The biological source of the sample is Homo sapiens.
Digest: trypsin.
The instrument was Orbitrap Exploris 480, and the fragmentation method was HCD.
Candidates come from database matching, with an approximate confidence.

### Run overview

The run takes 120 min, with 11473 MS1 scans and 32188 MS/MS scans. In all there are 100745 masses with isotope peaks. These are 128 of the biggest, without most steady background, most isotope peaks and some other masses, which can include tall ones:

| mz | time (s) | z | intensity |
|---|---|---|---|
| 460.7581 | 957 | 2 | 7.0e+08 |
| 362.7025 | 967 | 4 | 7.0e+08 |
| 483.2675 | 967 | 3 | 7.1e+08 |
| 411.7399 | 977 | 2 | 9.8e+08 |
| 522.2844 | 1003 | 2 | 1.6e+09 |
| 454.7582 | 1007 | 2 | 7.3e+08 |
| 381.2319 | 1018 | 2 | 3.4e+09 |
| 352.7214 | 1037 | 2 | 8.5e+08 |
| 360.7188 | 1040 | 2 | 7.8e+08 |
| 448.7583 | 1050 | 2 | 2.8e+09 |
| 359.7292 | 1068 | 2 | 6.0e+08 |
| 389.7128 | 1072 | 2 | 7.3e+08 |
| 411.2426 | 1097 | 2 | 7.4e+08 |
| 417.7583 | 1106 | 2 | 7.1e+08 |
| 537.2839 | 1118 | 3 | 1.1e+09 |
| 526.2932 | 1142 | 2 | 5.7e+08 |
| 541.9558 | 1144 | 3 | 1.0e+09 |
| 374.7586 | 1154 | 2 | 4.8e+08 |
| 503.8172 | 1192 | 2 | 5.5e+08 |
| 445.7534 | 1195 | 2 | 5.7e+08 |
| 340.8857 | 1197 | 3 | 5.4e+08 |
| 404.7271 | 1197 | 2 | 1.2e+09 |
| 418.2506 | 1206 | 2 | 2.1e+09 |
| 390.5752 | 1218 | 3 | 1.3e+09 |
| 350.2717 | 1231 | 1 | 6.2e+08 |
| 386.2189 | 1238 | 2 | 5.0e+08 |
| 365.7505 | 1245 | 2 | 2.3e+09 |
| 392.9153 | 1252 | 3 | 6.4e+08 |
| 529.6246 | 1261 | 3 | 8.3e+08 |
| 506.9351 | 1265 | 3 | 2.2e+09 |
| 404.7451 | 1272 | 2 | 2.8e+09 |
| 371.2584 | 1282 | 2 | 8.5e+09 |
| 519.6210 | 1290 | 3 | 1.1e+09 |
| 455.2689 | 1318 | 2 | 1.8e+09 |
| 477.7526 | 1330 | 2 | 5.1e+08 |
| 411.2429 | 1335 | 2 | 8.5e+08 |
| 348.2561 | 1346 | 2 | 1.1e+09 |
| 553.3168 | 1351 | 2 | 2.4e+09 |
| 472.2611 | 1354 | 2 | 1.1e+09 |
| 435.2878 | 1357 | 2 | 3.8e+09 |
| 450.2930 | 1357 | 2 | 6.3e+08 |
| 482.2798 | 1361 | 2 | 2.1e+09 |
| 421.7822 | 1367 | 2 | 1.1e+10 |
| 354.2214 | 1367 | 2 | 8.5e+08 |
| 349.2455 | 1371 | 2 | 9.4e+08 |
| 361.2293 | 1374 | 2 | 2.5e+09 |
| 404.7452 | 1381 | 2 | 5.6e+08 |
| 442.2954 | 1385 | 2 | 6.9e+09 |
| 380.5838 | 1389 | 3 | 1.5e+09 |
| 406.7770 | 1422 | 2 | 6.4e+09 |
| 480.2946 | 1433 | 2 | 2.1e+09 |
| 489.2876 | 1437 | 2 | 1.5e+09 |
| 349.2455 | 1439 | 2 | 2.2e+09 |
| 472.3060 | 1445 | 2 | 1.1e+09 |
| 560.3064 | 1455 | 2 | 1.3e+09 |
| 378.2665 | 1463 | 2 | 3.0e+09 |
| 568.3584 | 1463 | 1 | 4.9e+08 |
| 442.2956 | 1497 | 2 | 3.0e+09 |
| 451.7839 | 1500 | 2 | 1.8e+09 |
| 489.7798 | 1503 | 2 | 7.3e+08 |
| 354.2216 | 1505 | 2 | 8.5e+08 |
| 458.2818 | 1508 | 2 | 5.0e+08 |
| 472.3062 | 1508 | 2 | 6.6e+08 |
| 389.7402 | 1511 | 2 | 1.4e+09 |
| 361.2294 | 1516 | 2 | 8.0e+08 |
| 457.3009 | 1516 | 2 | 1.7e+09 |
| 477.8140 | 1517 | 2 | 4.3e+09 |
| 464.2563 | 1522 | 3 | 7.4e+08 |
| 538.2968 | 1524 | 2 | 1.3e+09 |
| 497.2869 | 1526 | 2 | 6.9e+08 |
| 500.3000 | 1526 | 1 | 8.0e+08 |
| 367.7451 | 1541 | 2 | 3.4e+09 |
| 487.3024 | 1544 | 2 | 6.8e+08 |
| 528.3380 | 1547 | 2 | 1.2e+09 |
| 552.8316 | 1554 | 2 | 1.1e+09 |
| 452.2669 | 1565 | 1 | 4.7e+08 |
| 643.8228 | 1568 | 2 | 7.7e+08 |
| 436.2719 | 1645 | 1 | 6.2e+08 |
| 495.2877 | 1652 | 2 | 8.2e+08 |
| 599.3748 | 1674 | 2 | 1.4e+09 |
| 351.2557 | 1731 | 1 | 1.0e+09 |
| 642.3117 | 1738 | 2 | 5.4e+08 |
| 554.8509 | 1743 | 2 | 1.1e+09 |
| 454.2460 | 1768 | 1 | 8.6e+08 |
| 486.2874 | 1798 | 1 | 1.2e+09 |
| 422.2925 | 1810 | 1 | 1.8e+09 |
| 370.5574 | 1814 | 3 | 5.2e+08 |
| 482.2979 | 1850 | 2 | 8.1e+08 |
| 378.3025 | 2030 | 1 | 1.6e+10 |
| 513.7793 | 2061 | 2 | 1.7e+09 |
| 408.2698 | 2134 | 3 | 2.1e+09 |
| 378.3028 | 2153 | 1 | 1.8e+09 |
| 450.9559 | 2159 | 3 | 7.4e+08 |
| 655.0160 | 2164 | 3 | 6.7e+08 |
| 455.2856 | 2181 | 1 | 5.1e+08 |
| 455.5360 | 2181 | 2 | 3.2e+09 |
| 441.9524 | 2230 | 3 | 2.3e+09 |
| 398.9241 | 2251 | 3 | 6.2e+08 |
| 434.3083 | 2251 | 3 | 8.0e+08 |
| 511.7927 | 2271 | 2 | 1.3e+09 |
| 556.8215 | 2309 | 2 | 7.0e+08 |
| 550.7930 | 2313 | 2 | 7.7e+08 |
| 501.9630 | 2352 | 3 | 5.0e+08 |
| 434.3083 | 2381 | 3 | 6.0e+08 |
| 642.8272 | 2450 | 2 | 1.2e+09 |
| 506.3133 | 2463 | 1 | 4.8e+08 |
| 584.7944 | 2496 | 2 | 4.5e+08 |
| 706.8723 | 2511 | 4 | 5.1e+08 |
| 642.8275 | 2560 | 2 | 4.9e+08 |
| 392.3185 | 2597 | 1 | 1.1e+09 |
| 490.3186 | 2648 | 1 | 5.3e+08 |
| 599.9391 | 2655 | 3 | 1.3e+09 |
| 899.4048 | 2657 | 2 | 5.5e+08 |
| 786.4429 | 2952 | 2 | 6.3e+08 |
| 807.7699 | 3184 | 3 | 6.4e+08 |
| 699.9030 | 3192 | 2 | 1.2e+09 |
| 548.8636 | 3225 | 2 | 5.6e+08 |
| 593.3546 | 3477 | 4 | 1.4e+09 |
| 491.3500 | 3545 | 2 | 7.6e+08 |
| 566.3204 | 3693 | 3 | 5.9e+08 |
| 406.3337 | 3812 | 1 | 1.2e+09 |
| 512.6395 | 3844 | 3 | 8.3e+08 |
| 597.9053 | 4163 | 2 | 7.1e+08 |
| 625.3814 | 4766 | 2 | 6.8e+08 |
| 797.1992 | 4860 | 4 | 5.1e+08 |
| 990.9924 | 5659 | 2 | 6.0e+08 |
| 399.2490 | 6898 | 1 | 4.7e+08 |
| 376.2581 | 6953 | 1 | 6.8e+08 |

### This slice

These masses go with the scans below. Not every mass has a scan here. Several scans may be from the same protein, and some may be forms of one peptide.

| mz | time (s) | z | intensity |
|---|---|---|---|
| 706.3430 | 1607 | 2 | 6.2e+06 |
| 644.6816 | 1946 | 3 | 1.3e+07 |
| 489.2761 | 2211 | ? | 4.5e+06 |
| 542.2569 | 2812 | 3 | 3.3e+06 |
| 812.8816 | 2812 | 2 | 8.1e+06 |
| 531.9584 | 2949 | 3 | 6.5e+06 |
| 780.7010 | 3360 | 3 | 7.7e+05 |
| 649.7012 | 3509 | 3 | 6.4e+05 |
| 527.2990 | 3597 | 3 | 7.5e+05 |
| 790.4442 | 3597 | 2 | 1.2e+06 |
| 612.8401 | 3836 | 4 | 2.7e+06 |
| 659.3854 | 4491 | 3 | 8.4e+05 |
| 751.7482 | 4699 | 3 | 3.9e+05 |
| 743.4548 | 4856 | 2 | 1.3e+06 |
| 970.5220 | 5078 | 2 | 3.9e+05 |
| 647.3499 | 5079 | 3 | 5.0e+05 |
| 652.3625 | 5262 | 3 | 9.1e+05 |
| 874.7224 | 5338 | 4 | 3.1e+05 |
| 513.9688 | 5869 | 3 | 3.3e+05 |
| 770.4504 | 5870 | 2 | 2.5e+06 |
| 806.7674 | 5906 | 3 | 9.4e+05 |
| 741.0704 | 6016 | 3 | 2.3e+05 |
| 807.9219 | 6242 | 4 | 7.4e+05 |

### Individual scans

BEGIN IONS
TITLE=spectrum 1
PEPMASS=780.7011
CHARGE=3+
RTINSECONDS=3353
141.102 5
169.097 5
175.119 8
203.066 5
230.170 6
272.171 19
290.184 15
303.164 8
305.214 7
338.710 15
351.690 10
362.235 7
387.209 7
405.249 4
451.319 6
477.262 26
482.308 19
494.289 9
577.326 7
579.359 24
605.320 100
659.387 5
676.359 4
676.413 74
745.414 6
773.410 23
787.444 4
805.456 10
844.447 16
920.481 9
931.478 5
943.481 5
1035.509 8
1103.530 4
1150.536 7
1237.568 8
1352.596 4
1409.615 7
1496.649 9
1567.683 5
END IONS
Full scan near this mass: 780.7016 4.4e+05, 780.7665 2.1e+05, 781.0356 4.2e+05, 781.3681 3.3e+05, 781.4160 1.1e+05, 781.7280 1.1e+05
Matched peaks: y1+ 175.119 | y2+ 272.171 | y4+ 482.308 | y5+ 579.359 | y5++ 290.184 | y6+ 676.413 | y6++ 338.710 | y7+ 805.456 | y8+ 920.481 | y9+ 1035.509 | y10+ 1150.536 | y11+ 1237.568 | y12+ 1352.596 | y13+ 1409.615 | y14+ 1496.649 | y15+ 1567.683 | b1+ 362.235 | b2+ 477.262 | b3+ 605.320 | b5+ 773.410 | b6+ 844.447 | b7+ 931.478 | b9+ 1103.530 | y6-NH3+ 659.387 | y7-H2O+ 787.444 | a3+ 577.326 | a5+ 745.414 | internal PA-CO 141.102 | internal PA 169.097 | internal DS 203.066 | internal PPPL 405.249 | intact tag 305.214
Rank 1: [+304.2071]-GDQPAASGDSDDDEPPPLPR
Match confidence: near certain
Other possibilities: none in contention
Source protein: Membrane-associated progesterone receptor component 1 (PGRMC1, O00264)

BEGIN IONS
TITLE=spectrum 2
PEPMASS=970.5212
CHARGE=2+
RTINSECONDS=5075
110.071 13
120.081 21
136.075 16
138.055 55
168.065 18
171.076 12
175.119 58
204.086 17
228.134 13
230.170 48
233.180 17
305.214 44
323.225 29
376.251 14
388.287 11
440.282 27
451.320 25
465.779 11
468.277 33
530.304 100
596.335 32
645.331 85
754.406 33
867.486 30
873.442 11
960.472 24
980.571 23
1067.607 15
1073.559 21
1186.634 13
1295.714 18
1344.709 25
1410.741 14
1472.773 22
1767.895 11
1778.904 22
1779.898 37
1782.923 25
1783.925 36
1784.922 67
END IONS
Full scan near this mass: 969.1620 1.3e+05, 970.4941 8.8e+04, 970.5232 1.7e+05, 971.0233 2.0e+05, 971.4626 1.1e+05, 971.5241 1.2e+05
Matched peaks: y1+ 175.119 | y4+ 530.304 | y5+ 645.331 | y7+ 873.442 | y8+ 960.472 | y9+ 1073.559 | y10+ 1186.634 | y12+ 1344.709 | y13+ 1472.773 | b1+ 468.277 | b2+ 596.335 | b4+ 754.406 | b5+ 867.486 | b6+ 980.571 | b7+ 1067.607 | b9+ 1295.714 | b10+ 1410.741 | a1+ 440.282 | internal NL 228.134 | immonium Y 136.075 | intact tag 305.214
Rank 1: [+304.2071]-YQGTILSIDDNLQR
Match confidence: near certain
Other possibilities: none in contention
Source protein: Desmoglein-1 (DSG1, Q02413), a common contaminant

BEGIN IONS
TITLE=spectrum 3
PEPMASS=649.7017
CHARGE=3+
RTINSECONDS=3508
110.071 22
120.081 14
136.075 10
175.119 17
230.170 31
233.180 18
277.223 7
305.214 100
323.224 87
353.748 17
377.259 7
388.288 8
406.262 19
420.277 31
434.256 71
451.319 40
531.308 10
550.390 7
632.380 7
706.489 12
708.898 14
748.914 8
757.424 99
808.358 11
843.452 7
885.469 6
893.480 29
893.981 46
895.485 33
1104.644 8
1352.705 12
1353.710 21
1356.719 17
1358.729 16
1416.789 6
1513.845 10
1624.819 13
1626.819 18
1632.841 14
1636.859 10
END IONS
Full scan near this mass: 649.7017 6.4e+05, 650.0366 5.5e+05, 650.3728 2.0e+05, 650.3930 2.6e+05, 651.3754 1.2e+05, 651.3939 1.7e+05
Matched peaks: y1+ 451.319 | y2+ 550.390 | y3+ 706.489 | y3++ 353.748 | y6+ 1104.644 | y9+ 1416.789 | y9++ 708.898 | y10+ 1513.845 | y10++ 757.424 | b1+ 434.256 | b2+ 531.308 | b5+ 843.452 | y10-NH3++ 748.914 | a1+ 406.262 | intact tag 305.214
Rank 1: [+304.2071]-EPPQSPWDRVK[+304.2071]
Match confidence: near certain
Other possibilities: none in contention
Source protein: Apolipoprotein A-I (APOA1, P02647)

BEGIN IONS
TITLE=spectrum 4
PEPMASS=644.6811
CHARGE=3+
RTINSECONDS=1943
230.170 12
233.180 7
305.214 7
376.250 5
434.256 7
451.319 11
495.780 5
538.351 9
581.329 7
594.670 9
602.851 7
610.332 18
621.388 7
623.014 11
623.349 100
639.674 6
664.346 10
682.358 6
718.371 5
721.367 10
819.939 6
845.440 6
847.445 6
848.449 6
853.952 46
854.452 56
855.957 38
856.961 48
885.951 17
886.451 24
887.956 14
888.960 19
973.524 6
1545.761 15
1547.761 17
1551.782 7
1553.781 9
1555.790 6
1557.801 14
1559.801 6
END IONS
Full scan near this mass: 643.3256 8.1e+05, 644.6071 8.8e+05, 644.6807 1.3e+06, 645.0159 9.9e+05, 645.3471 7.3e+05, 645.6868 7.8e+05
Matched peaks: y1+ 451.319 | y2+ 538.351 | b1+ 434.256 | b3+ 664.346 | b4+ 721.367 | b6++ 495.780 | y3-CH4SO+ 621.388 | b6-NH3+ 973.524 | p-CH4SO+++ 623.349 | intact tag 305.214
Rank 1: [+304.2071]-ETEGLRQEM[+15.9949]SK[+304.2071]
Match confidence: very likely
Other possibilities: none in contention
Source protein: Apolipoprotein A-I (APOA1, P02647)

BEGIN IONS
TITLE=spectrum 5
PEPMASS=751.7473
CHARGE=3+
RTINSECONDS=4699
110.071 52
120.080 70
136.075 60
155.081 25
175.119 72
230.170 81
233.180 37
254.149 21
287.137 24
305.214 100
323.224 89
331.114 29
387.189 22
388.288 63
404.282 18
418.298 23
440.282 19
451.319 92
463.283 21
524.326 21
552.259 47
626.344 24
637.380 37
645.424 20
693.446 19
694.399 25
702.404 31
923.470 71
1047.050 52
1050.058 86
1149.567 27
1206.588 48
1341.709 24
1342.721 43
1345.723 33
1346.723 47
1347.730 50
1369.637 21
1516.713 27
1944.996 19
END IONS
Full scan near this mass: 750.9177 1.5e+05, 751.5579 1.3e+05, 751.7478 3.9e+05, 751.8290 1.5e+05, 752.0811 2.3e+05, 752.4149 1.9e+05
Matched peaks: y1+ 175.119 | y9+ 923.470 | y11+ 1149.567 | y12+ 1206.588 | y13+ 1369.637 | y14+ 1516.713 | b3++ 524.326 | b7++ 694.399 | immonium F 120.080 | immonium Y 136.075 | intact tag 305.214
Rank 1: [+304.2071]-K[+304.2071]FYGPEGPYGVFAGR
Match confidence: near certain
Other possibilities: none in contention
Source protein: Membrane-associated progesterone receptor component 1 (PGRMC1, O00264)

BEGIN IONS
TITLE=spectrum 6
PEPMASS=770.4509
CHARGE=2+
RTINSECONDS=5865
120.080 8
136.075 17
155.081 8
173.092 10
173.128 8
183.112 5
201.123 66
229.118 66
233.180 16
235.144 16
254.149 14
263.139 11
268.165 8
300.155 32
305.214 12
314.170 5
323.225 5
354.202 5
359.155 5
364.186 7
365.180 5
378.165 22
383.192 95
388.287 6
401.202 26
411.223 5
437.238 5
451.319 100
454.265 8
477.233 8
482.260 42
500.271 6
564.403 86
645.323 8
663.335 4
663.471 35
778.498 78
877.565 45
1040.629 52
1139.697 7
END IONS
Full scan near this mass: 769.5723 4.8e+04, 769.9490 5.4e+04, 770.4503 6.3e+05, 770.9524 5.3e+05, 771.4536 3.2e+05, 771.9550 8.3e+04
Matched peaks: y1+ 451.319 | y2+ 564.403 | y3+ 663.471 | y4+ 778.498 | y5+ 877.565 | y6+ 1040.629 | y7+ 1139.697 | b2+ 229.118 | b3+ 300.155 | b4+ 401.202 | b5+ 500.271 | b6+ 663.335 | b4-H2O+ 383.192 | b5-H2O+ 482.260 | b6-H2O+ 645.323 | a2+ 201.123 | internal AT-H2O 155.081 | internal AT 173.092 | internal VY-CO 235.144 | internal VY 263.139 | internal VDV 314.170 | internal TVY 364.186 | internal YVD 378.165 | internal VYVD 477.233 | immonium Y 136.075 | intact tag 305.214
Rank 1: DLATVYVDVLK[+304.2071]
Match confidence: near certain
Other possibilities: none in contention
Source protein: Apolipoprotein A-I (APOA1, P02647)

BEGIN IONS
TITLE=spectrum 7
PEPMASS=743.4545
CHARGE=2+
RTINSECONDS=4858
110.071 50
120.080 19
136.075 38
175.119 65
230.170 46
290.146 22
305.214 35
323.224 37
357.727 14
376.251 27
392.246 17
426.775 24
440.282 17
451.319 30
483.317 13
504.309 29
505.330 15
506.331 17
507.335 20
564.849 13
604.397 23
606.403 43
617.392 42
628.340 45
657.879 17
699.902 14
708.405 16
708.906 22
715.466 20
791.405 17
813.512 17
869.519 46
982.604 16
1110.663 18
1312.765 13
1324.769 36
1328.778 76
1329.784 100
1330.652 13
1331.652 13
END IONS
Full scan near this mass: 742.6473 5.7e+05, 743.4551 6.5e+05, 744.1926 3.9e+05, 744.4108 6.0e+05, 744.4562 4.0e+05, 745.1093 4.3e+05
Matched peaks: y1+ 175.119 | y8+ 869.519 | y9+ 982.604 | y10+ 1110.663 | b1+ 376.251 | b2+ 504.309 | b3+ 617.392 | b5+ 813.512 | intact tag 305.214
Rank 1: [+304.2071]-AQLPVLLQSGR
Match confidence: near certain
Other possibilities: none in contention
Source protein: Collagen alpha-1(XXI) chain (COL21A1, Q96P44)

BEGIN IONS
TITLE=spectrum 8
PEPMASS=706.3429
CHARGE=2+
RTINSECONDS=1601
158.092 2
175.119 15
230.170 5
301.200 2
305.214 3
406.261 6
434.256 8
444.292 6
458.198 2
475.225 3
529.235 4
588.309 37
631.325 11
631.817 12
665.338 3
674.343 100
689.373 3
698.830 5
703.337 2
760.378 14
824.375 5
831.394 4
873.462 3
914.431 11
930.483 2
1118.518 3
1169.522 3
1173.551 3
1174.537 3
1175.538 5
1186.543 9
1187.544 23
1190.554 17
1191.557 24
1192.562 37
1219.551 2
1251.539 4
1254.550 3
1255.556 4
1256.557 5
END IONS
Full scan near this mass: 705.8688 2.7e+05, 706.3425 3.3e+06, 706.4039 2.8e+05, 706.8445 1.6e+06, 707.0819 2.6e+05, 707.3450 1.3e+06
Matched peaks: y1+ 175.119 | y5+ 475.225 | y6+ 588.309 | y7+ 703.337 | y8+ 831.394 | b1+ 434.256 | b4+ 824.375 | y1-NH3+ 158.092 | y5-NH3+ 458.198 | y9-CH4SO+ 914.431 | b4-CH4SO+ 760.378 | b5-CH4SO+ 873.462 | b6-CH4SO+ 930.483 | b9-H2O+ 1219.551 | a1+ 406.261 | p-CH4SO++ 674.343 | intact tag 305.214
Rank 1: [+304.2071]-EM[+15.9949]QDLGGGER
Match confidence: near certain
Other possibilities: none in contention
Source protein: Desmoglein-1 (DSG1, Q02413), a common contaminant

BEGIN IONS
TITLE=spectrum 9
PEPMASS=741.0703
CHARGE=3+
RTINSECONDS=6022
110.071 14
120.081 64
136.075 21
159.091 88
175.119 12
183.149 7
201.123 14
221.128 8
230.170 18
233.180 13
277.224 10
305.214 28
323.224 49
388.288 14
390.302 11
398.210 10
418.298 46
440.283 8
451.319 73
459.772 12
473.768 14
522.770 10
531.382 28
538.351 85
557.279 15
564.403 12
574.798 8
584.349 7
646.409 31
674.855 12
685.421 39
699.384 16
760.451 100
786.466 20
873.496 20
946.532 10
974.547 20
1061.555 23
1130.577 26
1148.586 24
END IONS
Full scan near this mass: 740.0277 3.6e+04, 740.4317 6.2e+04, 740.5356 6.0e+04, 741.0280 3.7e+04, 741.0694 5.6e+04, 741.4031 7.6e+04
Matched peaks: y1+ 451.319 | y2+ 538.351 | y3+ 685.421 | y4+ 786.466 | y5+ 873.496 | y6+ 974.547 | b1+ 418.298 | b2+ 531.382 | b3+ 646.409 | b4+ 760.451 | b5+ 946.532 | b6+ 1061.555 | b7+ 1148.586 | b7-H2O+ 1130.577 | a1+ 390.302 | internal VT 201.123 | immonium F 120.081 | immonium W 159.091 | intact tag 305.214
Rank 1: [+304.2071]-LLDNWDSVTSTFSK[+304.2071]
Match confidence: near certain
Other possibilities: none in contention
Source protein: Apolipoprotein A-I (APOA1, P02647)

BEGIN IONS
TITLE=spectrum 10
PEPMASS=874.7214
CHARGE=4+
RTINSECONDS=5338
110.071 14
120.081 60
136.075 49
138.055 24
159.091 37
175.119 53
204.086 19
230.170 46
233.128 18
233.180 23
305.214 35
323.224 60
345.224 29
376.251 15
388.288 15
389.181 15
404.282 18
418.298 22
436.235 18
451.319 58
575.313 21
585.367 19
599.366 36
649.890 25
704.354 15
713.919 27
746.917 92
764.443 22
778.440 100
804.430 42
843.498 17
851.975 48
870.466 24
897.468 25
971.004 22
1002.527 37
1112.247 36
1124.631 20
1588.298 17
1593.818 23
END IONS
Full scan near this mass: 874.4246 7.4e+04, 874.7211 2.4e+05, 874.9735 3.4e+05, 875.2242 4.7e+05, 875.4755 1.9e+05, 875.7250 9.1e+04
Matched peaks: y1+ 175.119 | y3+ 345.224 | y5+ 575.313 | y6+ 704.354 | y10++ 746.917 | y11++ 804.430 | y12++ 897.468 | y13++ 971.004 | b1+ 418.298 | b8++ 599.366 | b9++ 649.890 | b10++ 713.919 | b11++ 778.440 | b12++ 851.975 | b14++ 1002.527 | p-NH3++++ 870.466 | immonium F 120.081 | immonium W 159.091 | intact tag 305.214
Rank 1: [+304.2071]-LREQLGPVTQEFWDNLEK[+304.2071]ETEGLR
Match confidence: near certain
Other possibilities: none in contention
Source protein: Apolipoprotein A-I (APOA1, P02647)

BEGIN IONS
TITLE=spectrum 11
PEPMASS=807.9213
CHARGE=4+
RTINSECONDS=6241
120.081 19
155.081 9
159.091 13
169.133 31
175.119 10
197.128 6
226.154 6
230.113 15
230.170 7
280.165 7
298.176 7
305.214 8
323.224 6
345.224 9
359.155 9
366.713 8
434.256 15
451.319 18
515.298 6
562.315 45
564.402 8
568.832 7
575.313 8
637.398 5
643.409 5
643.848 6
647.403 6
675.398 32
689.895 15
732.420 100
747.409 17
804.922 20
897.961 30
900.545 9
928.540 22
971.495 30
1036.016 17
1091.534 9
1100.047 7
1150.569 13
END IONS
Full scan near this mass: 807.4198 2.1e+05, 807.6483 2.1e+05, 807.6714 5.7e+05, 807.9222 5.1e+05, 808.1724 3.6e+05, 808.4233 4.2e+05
Matched peaks: y1+ 175.119 | y3+ 345.224 | y5+ 575.313 | y7++ 568.832 | y9++ 689.895 | y10++ 747.409 | y11++ 804.922 | y12++ 897.961 | y13++ 971.495 | y14++ 1036.016 | y15++ 1100.047 | y16++ 1150.569 | b1+ 434.256 | b2+ 562.315 | b3+ 675.398 | b4+ 732.420 | b6+ 928.540 | y15-NH3++ 1091.534 | a3+ 647.403 | a6+ 900.545 | internal GP 155.081 | internal PV-CO 169.133 | internal PV 197.128 | internal TQ 230.113 | internal PVT-H2O 280.165 | internal PVT 298.176 | internal TQE 359.155 | immonium F 120.081 | immonium W 159.091 | intact tag 305.214
Rank 1: [+304.2071]-EQLGPVTQEFWDN[+0.9840]LEK[+304.2071]ETEGLR selected as M+1
Match confidence: very likely
Other possibilities: none in contention
Source protein: Apolipoprotein A-I (APOA1, P02647)

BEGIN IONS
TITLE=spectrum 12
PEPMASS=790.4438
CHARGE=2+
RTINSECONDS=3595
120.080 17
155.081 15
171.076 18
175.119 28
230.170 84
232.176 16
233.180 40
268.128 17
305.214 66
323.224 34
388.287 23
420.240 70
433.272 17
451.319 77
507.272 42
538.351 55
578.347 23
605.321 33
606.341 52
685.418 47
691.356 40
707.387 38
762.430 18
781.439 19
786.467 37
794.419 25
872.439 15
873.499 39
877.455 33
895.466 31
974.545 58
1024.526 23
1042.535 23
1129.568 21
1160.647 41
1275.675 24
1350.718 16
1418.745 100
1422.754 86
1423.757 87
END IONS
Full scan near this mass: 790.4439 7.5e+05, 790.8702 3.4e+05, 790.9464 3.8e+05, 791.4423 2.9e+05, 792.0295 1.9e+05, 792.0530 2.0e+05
Against scan 9, this peptide measures about 641.32 Da lighter. Shared peaks include scan 9's y1+, y2+, y3+, y4+, y5+ and y6+. Moved by the same mass: scan 9's b6+ to 420.240 (b1+ here), b7+ to 507.272 (b2+ here).
Matched peaks: y1+ 451.319 | y2+ 538.351 | y3+ 685.418 | y4+ 786.467 | y5+ 873.499 | y6+ 974.545 | y8+ 1160.647 | b1+ 420.240 | b2+ 507.272 | b3+ 606.341 | b4+ 707.387 | b5+ 794.419 | b6+ 895.466 | b7+ 1042.535 | b8+ 1129.568 | b6-H2O+ 877.455 | b7-H2O+ 1024.526 | a3+ 578.347 | p-H2O++ 781.439 | immonium F 120.080 | intact tag 305.214
Rank 1: [+304.2071]-DSVTSTFSK[+304.2071]
Match confidence: near certain
Other possibilities: none in contention
Source protein: Apolipoprotein A-I (APOA1, P02647)

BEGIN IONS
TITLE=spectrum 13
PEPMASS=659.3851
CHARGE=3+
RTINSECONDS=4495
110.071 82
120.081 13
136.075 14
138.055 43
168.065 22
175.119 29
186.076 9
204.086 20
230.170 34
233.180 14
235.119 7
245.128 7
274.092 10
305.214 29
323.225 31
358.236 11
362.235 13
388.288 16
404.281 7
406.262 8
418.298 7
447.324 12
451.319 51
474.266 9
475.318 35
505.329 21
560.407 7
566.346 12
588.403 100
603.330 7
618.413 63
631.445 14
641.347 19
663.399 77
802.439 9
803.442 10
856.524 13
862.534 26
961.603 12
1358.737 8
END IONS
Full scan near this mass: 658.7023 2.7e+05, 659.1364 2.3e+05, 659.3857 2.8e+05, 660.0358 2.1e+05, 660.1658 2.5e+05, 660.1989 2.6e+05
Matched peaks: y1+ 451.319 | y2+ 566.346 | y3+ 663.399 | y9+ 1358.737 | b1+ 406.262 | b2+ 505.329 | b3+ 618.413 | b5+ 862.534 | b6+ 961.603 | internal HP 235.119 | internal PF 245.128 | immonium H 110.071 | immonium F 120.081 | intact tag 305.214
Rank 1: [+304.2071]-TVLPFVNTHPDK[+304.2071]
Match confidence: near certain
Other possibilities: none in contention
Source protein: Integrin beta-2 (ITGB2, P05107)

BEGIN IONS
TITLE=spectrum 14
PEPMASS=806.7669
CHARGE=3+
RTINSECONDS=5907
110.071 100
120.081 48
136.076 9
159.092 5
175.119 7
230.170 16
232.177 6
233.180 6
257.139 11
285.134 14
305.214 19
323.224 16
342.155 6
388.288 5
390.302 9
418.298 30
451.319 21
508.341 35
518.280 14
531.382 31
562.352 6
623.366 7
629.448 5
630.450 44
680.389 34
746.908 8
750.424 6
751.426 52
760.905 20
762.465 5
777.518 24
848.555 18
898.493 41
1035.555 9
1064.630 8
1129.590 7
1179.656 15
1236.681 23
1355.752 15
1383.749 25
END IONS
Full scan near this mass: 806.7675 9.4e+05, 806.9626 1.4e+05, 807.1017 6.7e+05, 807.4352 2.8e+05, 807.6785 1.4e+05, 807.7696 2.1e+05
Matched peaks: y1+ 451.319 | y2+ 508.341 | y3+ 623.366 | y4+ 680.389 | y5+ 751.426 | y6+ 898.493 | y7+ 1035.555 | y7++ 518.280 | b1+ 418.298 | b2+ 531.382 | b3+ 630.450 | b4+ 777.518 | b5+ 848.555 | b7+ 1064.630 | b8+ 1179.656 | b9+ 1236.681 | b10+ 1383.749 | b11++ 760.905 | a1+ 390.302 | a10+ 1355.752 | internal FH-CO 257.139 | internal FH 285.134 | internal GFH 342.155 | immonium H 110.071 | immonium F 120.081 | intact tag 305.214
Rank 1: [+304.2071]-LLVFATDDGFHFAGDGK[+304.2071]
Match confidence: near certain
Other possibilities: none in contention
Source protein: Integrin beta-2 (ITGB2, P05107)

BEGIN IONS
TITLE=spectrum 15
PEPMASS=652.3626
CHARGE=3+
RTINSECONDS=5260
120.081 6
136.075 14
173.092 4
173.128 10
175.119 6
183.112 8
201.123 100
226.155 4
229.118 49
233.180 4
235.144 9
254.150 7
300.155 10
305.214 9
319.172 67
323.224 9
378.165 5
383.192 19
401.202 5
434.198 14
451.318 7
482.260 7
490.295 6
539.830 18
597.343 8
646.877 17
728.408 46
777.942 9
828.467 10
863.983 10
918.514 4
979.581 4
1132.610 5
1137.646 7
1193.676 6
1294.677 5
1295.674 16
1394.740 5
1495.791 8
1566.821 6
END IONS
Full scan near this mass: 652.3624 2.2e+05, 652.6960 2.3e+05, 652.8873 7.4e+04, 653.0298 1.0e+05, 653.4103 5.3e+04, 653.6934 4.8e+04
Against scan 6, the neutral mass is about 415.18 Da heavier. Recurring here: that scan's b2+, b3+ and b4+. Shifted by that mass: scan 6's y2+ to 979.581 (y6+ here), y4+ to 1193.676 (y8+ here).
Matched peaks: y1+ 175.119 | y3+ 319.172 | y4+ 434.198 | y6+ 979.581 | y6++ 490.295 | y7++ 539.830 | y8+ 1193.676 | y8++ 597.343 | y9++ 646.877 | y10++ 728.408 | y11++ 777.942 | y12++ 828.467 | y13++ 863.983 | b2+ 229.118 | b3+ 300.155 | b4+ 401.202 | b4-H2O+ 383.192 | b5-H2O+ 482.260 | a2+ 201.123 | internal AT 173.092 | internal YVD 378.165 | immonium Y 136.075 | intact tag 305.214
Rank 1: DLATVYVDVLK[+304.2071]DSGR
Match confidence: near certain
Other possibilities: none in contention
Source protein: Apolipoprotein A-I (APOA1, P02647)

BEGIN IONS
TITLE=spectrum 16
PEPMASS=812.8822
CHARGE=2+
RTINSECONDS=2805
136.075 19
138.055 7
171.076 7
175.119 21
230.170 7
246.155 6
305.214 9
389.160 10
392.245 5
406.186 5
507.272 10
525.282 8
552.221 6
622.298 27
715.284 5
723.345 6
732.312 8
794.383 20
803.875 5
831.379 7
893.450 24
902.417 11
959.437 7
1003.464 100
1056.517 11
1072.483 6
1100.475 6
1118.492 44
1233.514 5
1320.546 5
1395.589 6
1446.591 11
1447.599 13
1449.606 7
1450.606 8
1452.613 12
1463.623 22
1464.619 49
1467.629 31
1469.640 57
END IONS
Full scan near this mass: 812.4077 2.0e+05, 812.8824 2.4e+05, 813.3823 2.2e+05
Matched peaks: y1+ 175.119 | y2+ 246.155 | y3+ 406.186 | y5+ 732.312 | y6+ 831.379 | y7+ 902.417 | y8+ 1003.464 | y9+ 1118.492 | y10+ 1233.514 | b1+ 392.245 | b2+ 507.272 | b3+ 622.298 | b4+ 723.345 | b5+ 794.383 | b6+ 893.450 | b7+ 1056.517 | y3-NH3+ 389.160 | y4-NH3+ 552.221 | y5-NH3+ 715.284 | y9-H2O+ 1100.475 | p-H2O++ 803.875 | immonium Y 136.075 | intact tag 305.214
Rank 1: [+304.2071]-SDDTAVYYC[+57.0215]AR
Match confidence: near certain
Other possibilities: none in contention
Source protein: Immunoglobulin heavy variable 1-2 (IGHV1-2, P23083) (or a close relative)

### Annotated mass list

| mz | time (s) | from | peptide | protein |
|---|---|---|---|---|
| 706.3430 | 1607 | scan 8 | [+304.2071]-EM[+15.9949]QDLGGGER | DSG1, a contaminant |
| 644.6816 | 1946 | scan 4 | [+304.2071]-ETEGLRQEM[+15.9949]SK[+304.2071] | APOA1 |
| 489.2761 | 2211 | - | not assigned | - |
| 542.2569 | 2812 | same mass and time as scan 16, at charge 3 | [+304.2071]-SDDTAVYYC[+57.0215]AR | IGHV1-2 (or a close relative) |
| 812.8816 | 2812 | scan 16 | [+304.2071]-SDDTAVYYC[+57.0215]AR | IGHV1-2 (or a close relative) |
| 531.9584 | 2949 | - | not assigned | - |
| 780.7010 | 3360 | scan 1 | [+304.2071]-GDQPAASGDSDDDEPPPLPR | PGRMC1 |
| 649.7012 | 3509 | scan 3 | [+304.2071]-EPPQSPWDRVK[+304.2071] | APOA1 |
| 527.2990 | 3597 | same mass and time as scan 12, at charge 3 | [+304.2071]-DSVTSTFSK[+304.2071] | APOA1 |
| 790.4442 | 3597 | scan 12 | [+304.2071]-DSVTSTFSK[+304.2071] | APOA1 |
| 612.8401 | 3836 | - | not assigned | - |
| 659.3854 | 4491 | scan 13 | [+304.2071]-TVLPFVNTHPDK[+304.2071] | ITGB2 |
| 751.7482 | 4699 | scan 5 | [+304.2071]-K[+304.2071]FYGPEGPYGVFAGR | PGRMC1 |
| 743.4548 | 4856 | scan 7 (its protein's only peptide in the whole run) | [+304.2071]-AQLPVLLQSGR | COL21A1 (rests on one peptide) |
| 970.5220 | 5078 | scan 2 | [+304.2071]-YQGTILSIDDNLQR | DSG1, a contaminant |
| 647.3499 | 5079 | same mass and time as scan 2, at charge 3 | [+304.2071]-YQGTILSIDDNLQR | DSG1, a contaminant |
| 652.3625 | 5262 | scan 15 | DLATVYVDVLK[+304.2071]DSGR | APOA1 |
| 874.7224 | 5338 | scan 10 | [+304.2071]-LREQLGPVTQEFWDNLEK[+304.2071]ETEGLR | APOA1 |
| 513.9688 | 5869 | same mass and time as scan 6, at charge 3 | DLATVYVDVLK[+304.2071] | APOA1 |
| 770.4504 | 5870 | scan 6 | DLATVYVDVLK[+304.2071] | APOA1 |
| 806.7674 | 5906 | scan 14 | [+304.2071]-LLVFATDDGFHFAGDGK[+304.2071] | ITGB2 |
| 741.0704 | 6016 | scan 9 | [+304.2071]-LLDNWDSVTSTFSK[+304.2071] | APOA1 |
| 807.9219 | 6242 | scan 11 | [+304.2071]-EQLGPVTQEFWDN[+0.9840]LEK[+304.2071]ETEGLR selected as M+1 | APOA1 |

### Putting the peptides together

- Scans 1 and 5: 2 peptides of Membrane-associated progesterone receptor component 1 (PGRMC1, O00264). These scans cover residues 48-67 and 105-119 of its 195 residues.
- Scans 2 and 8: 2 peptides of Desmoglein-1 (DSG1, Q02413), a common contaminant. These scans cover residues 460-473 and 641-650 of its 1049 residues.
- Scans 3, 4, 6, 9, 10, 11, 12 and 15: 8 peptides of Apolipoprotein A-I (APOA1, P02647). These scans cover residues 26-51 and 70-112 of its 267 residues.
- Scans 13 and 14: 2 peptides of Integrin beta-2 (ITGB2, P05107). These scans cover residues 175-186 and 258-274 of its 769 residues.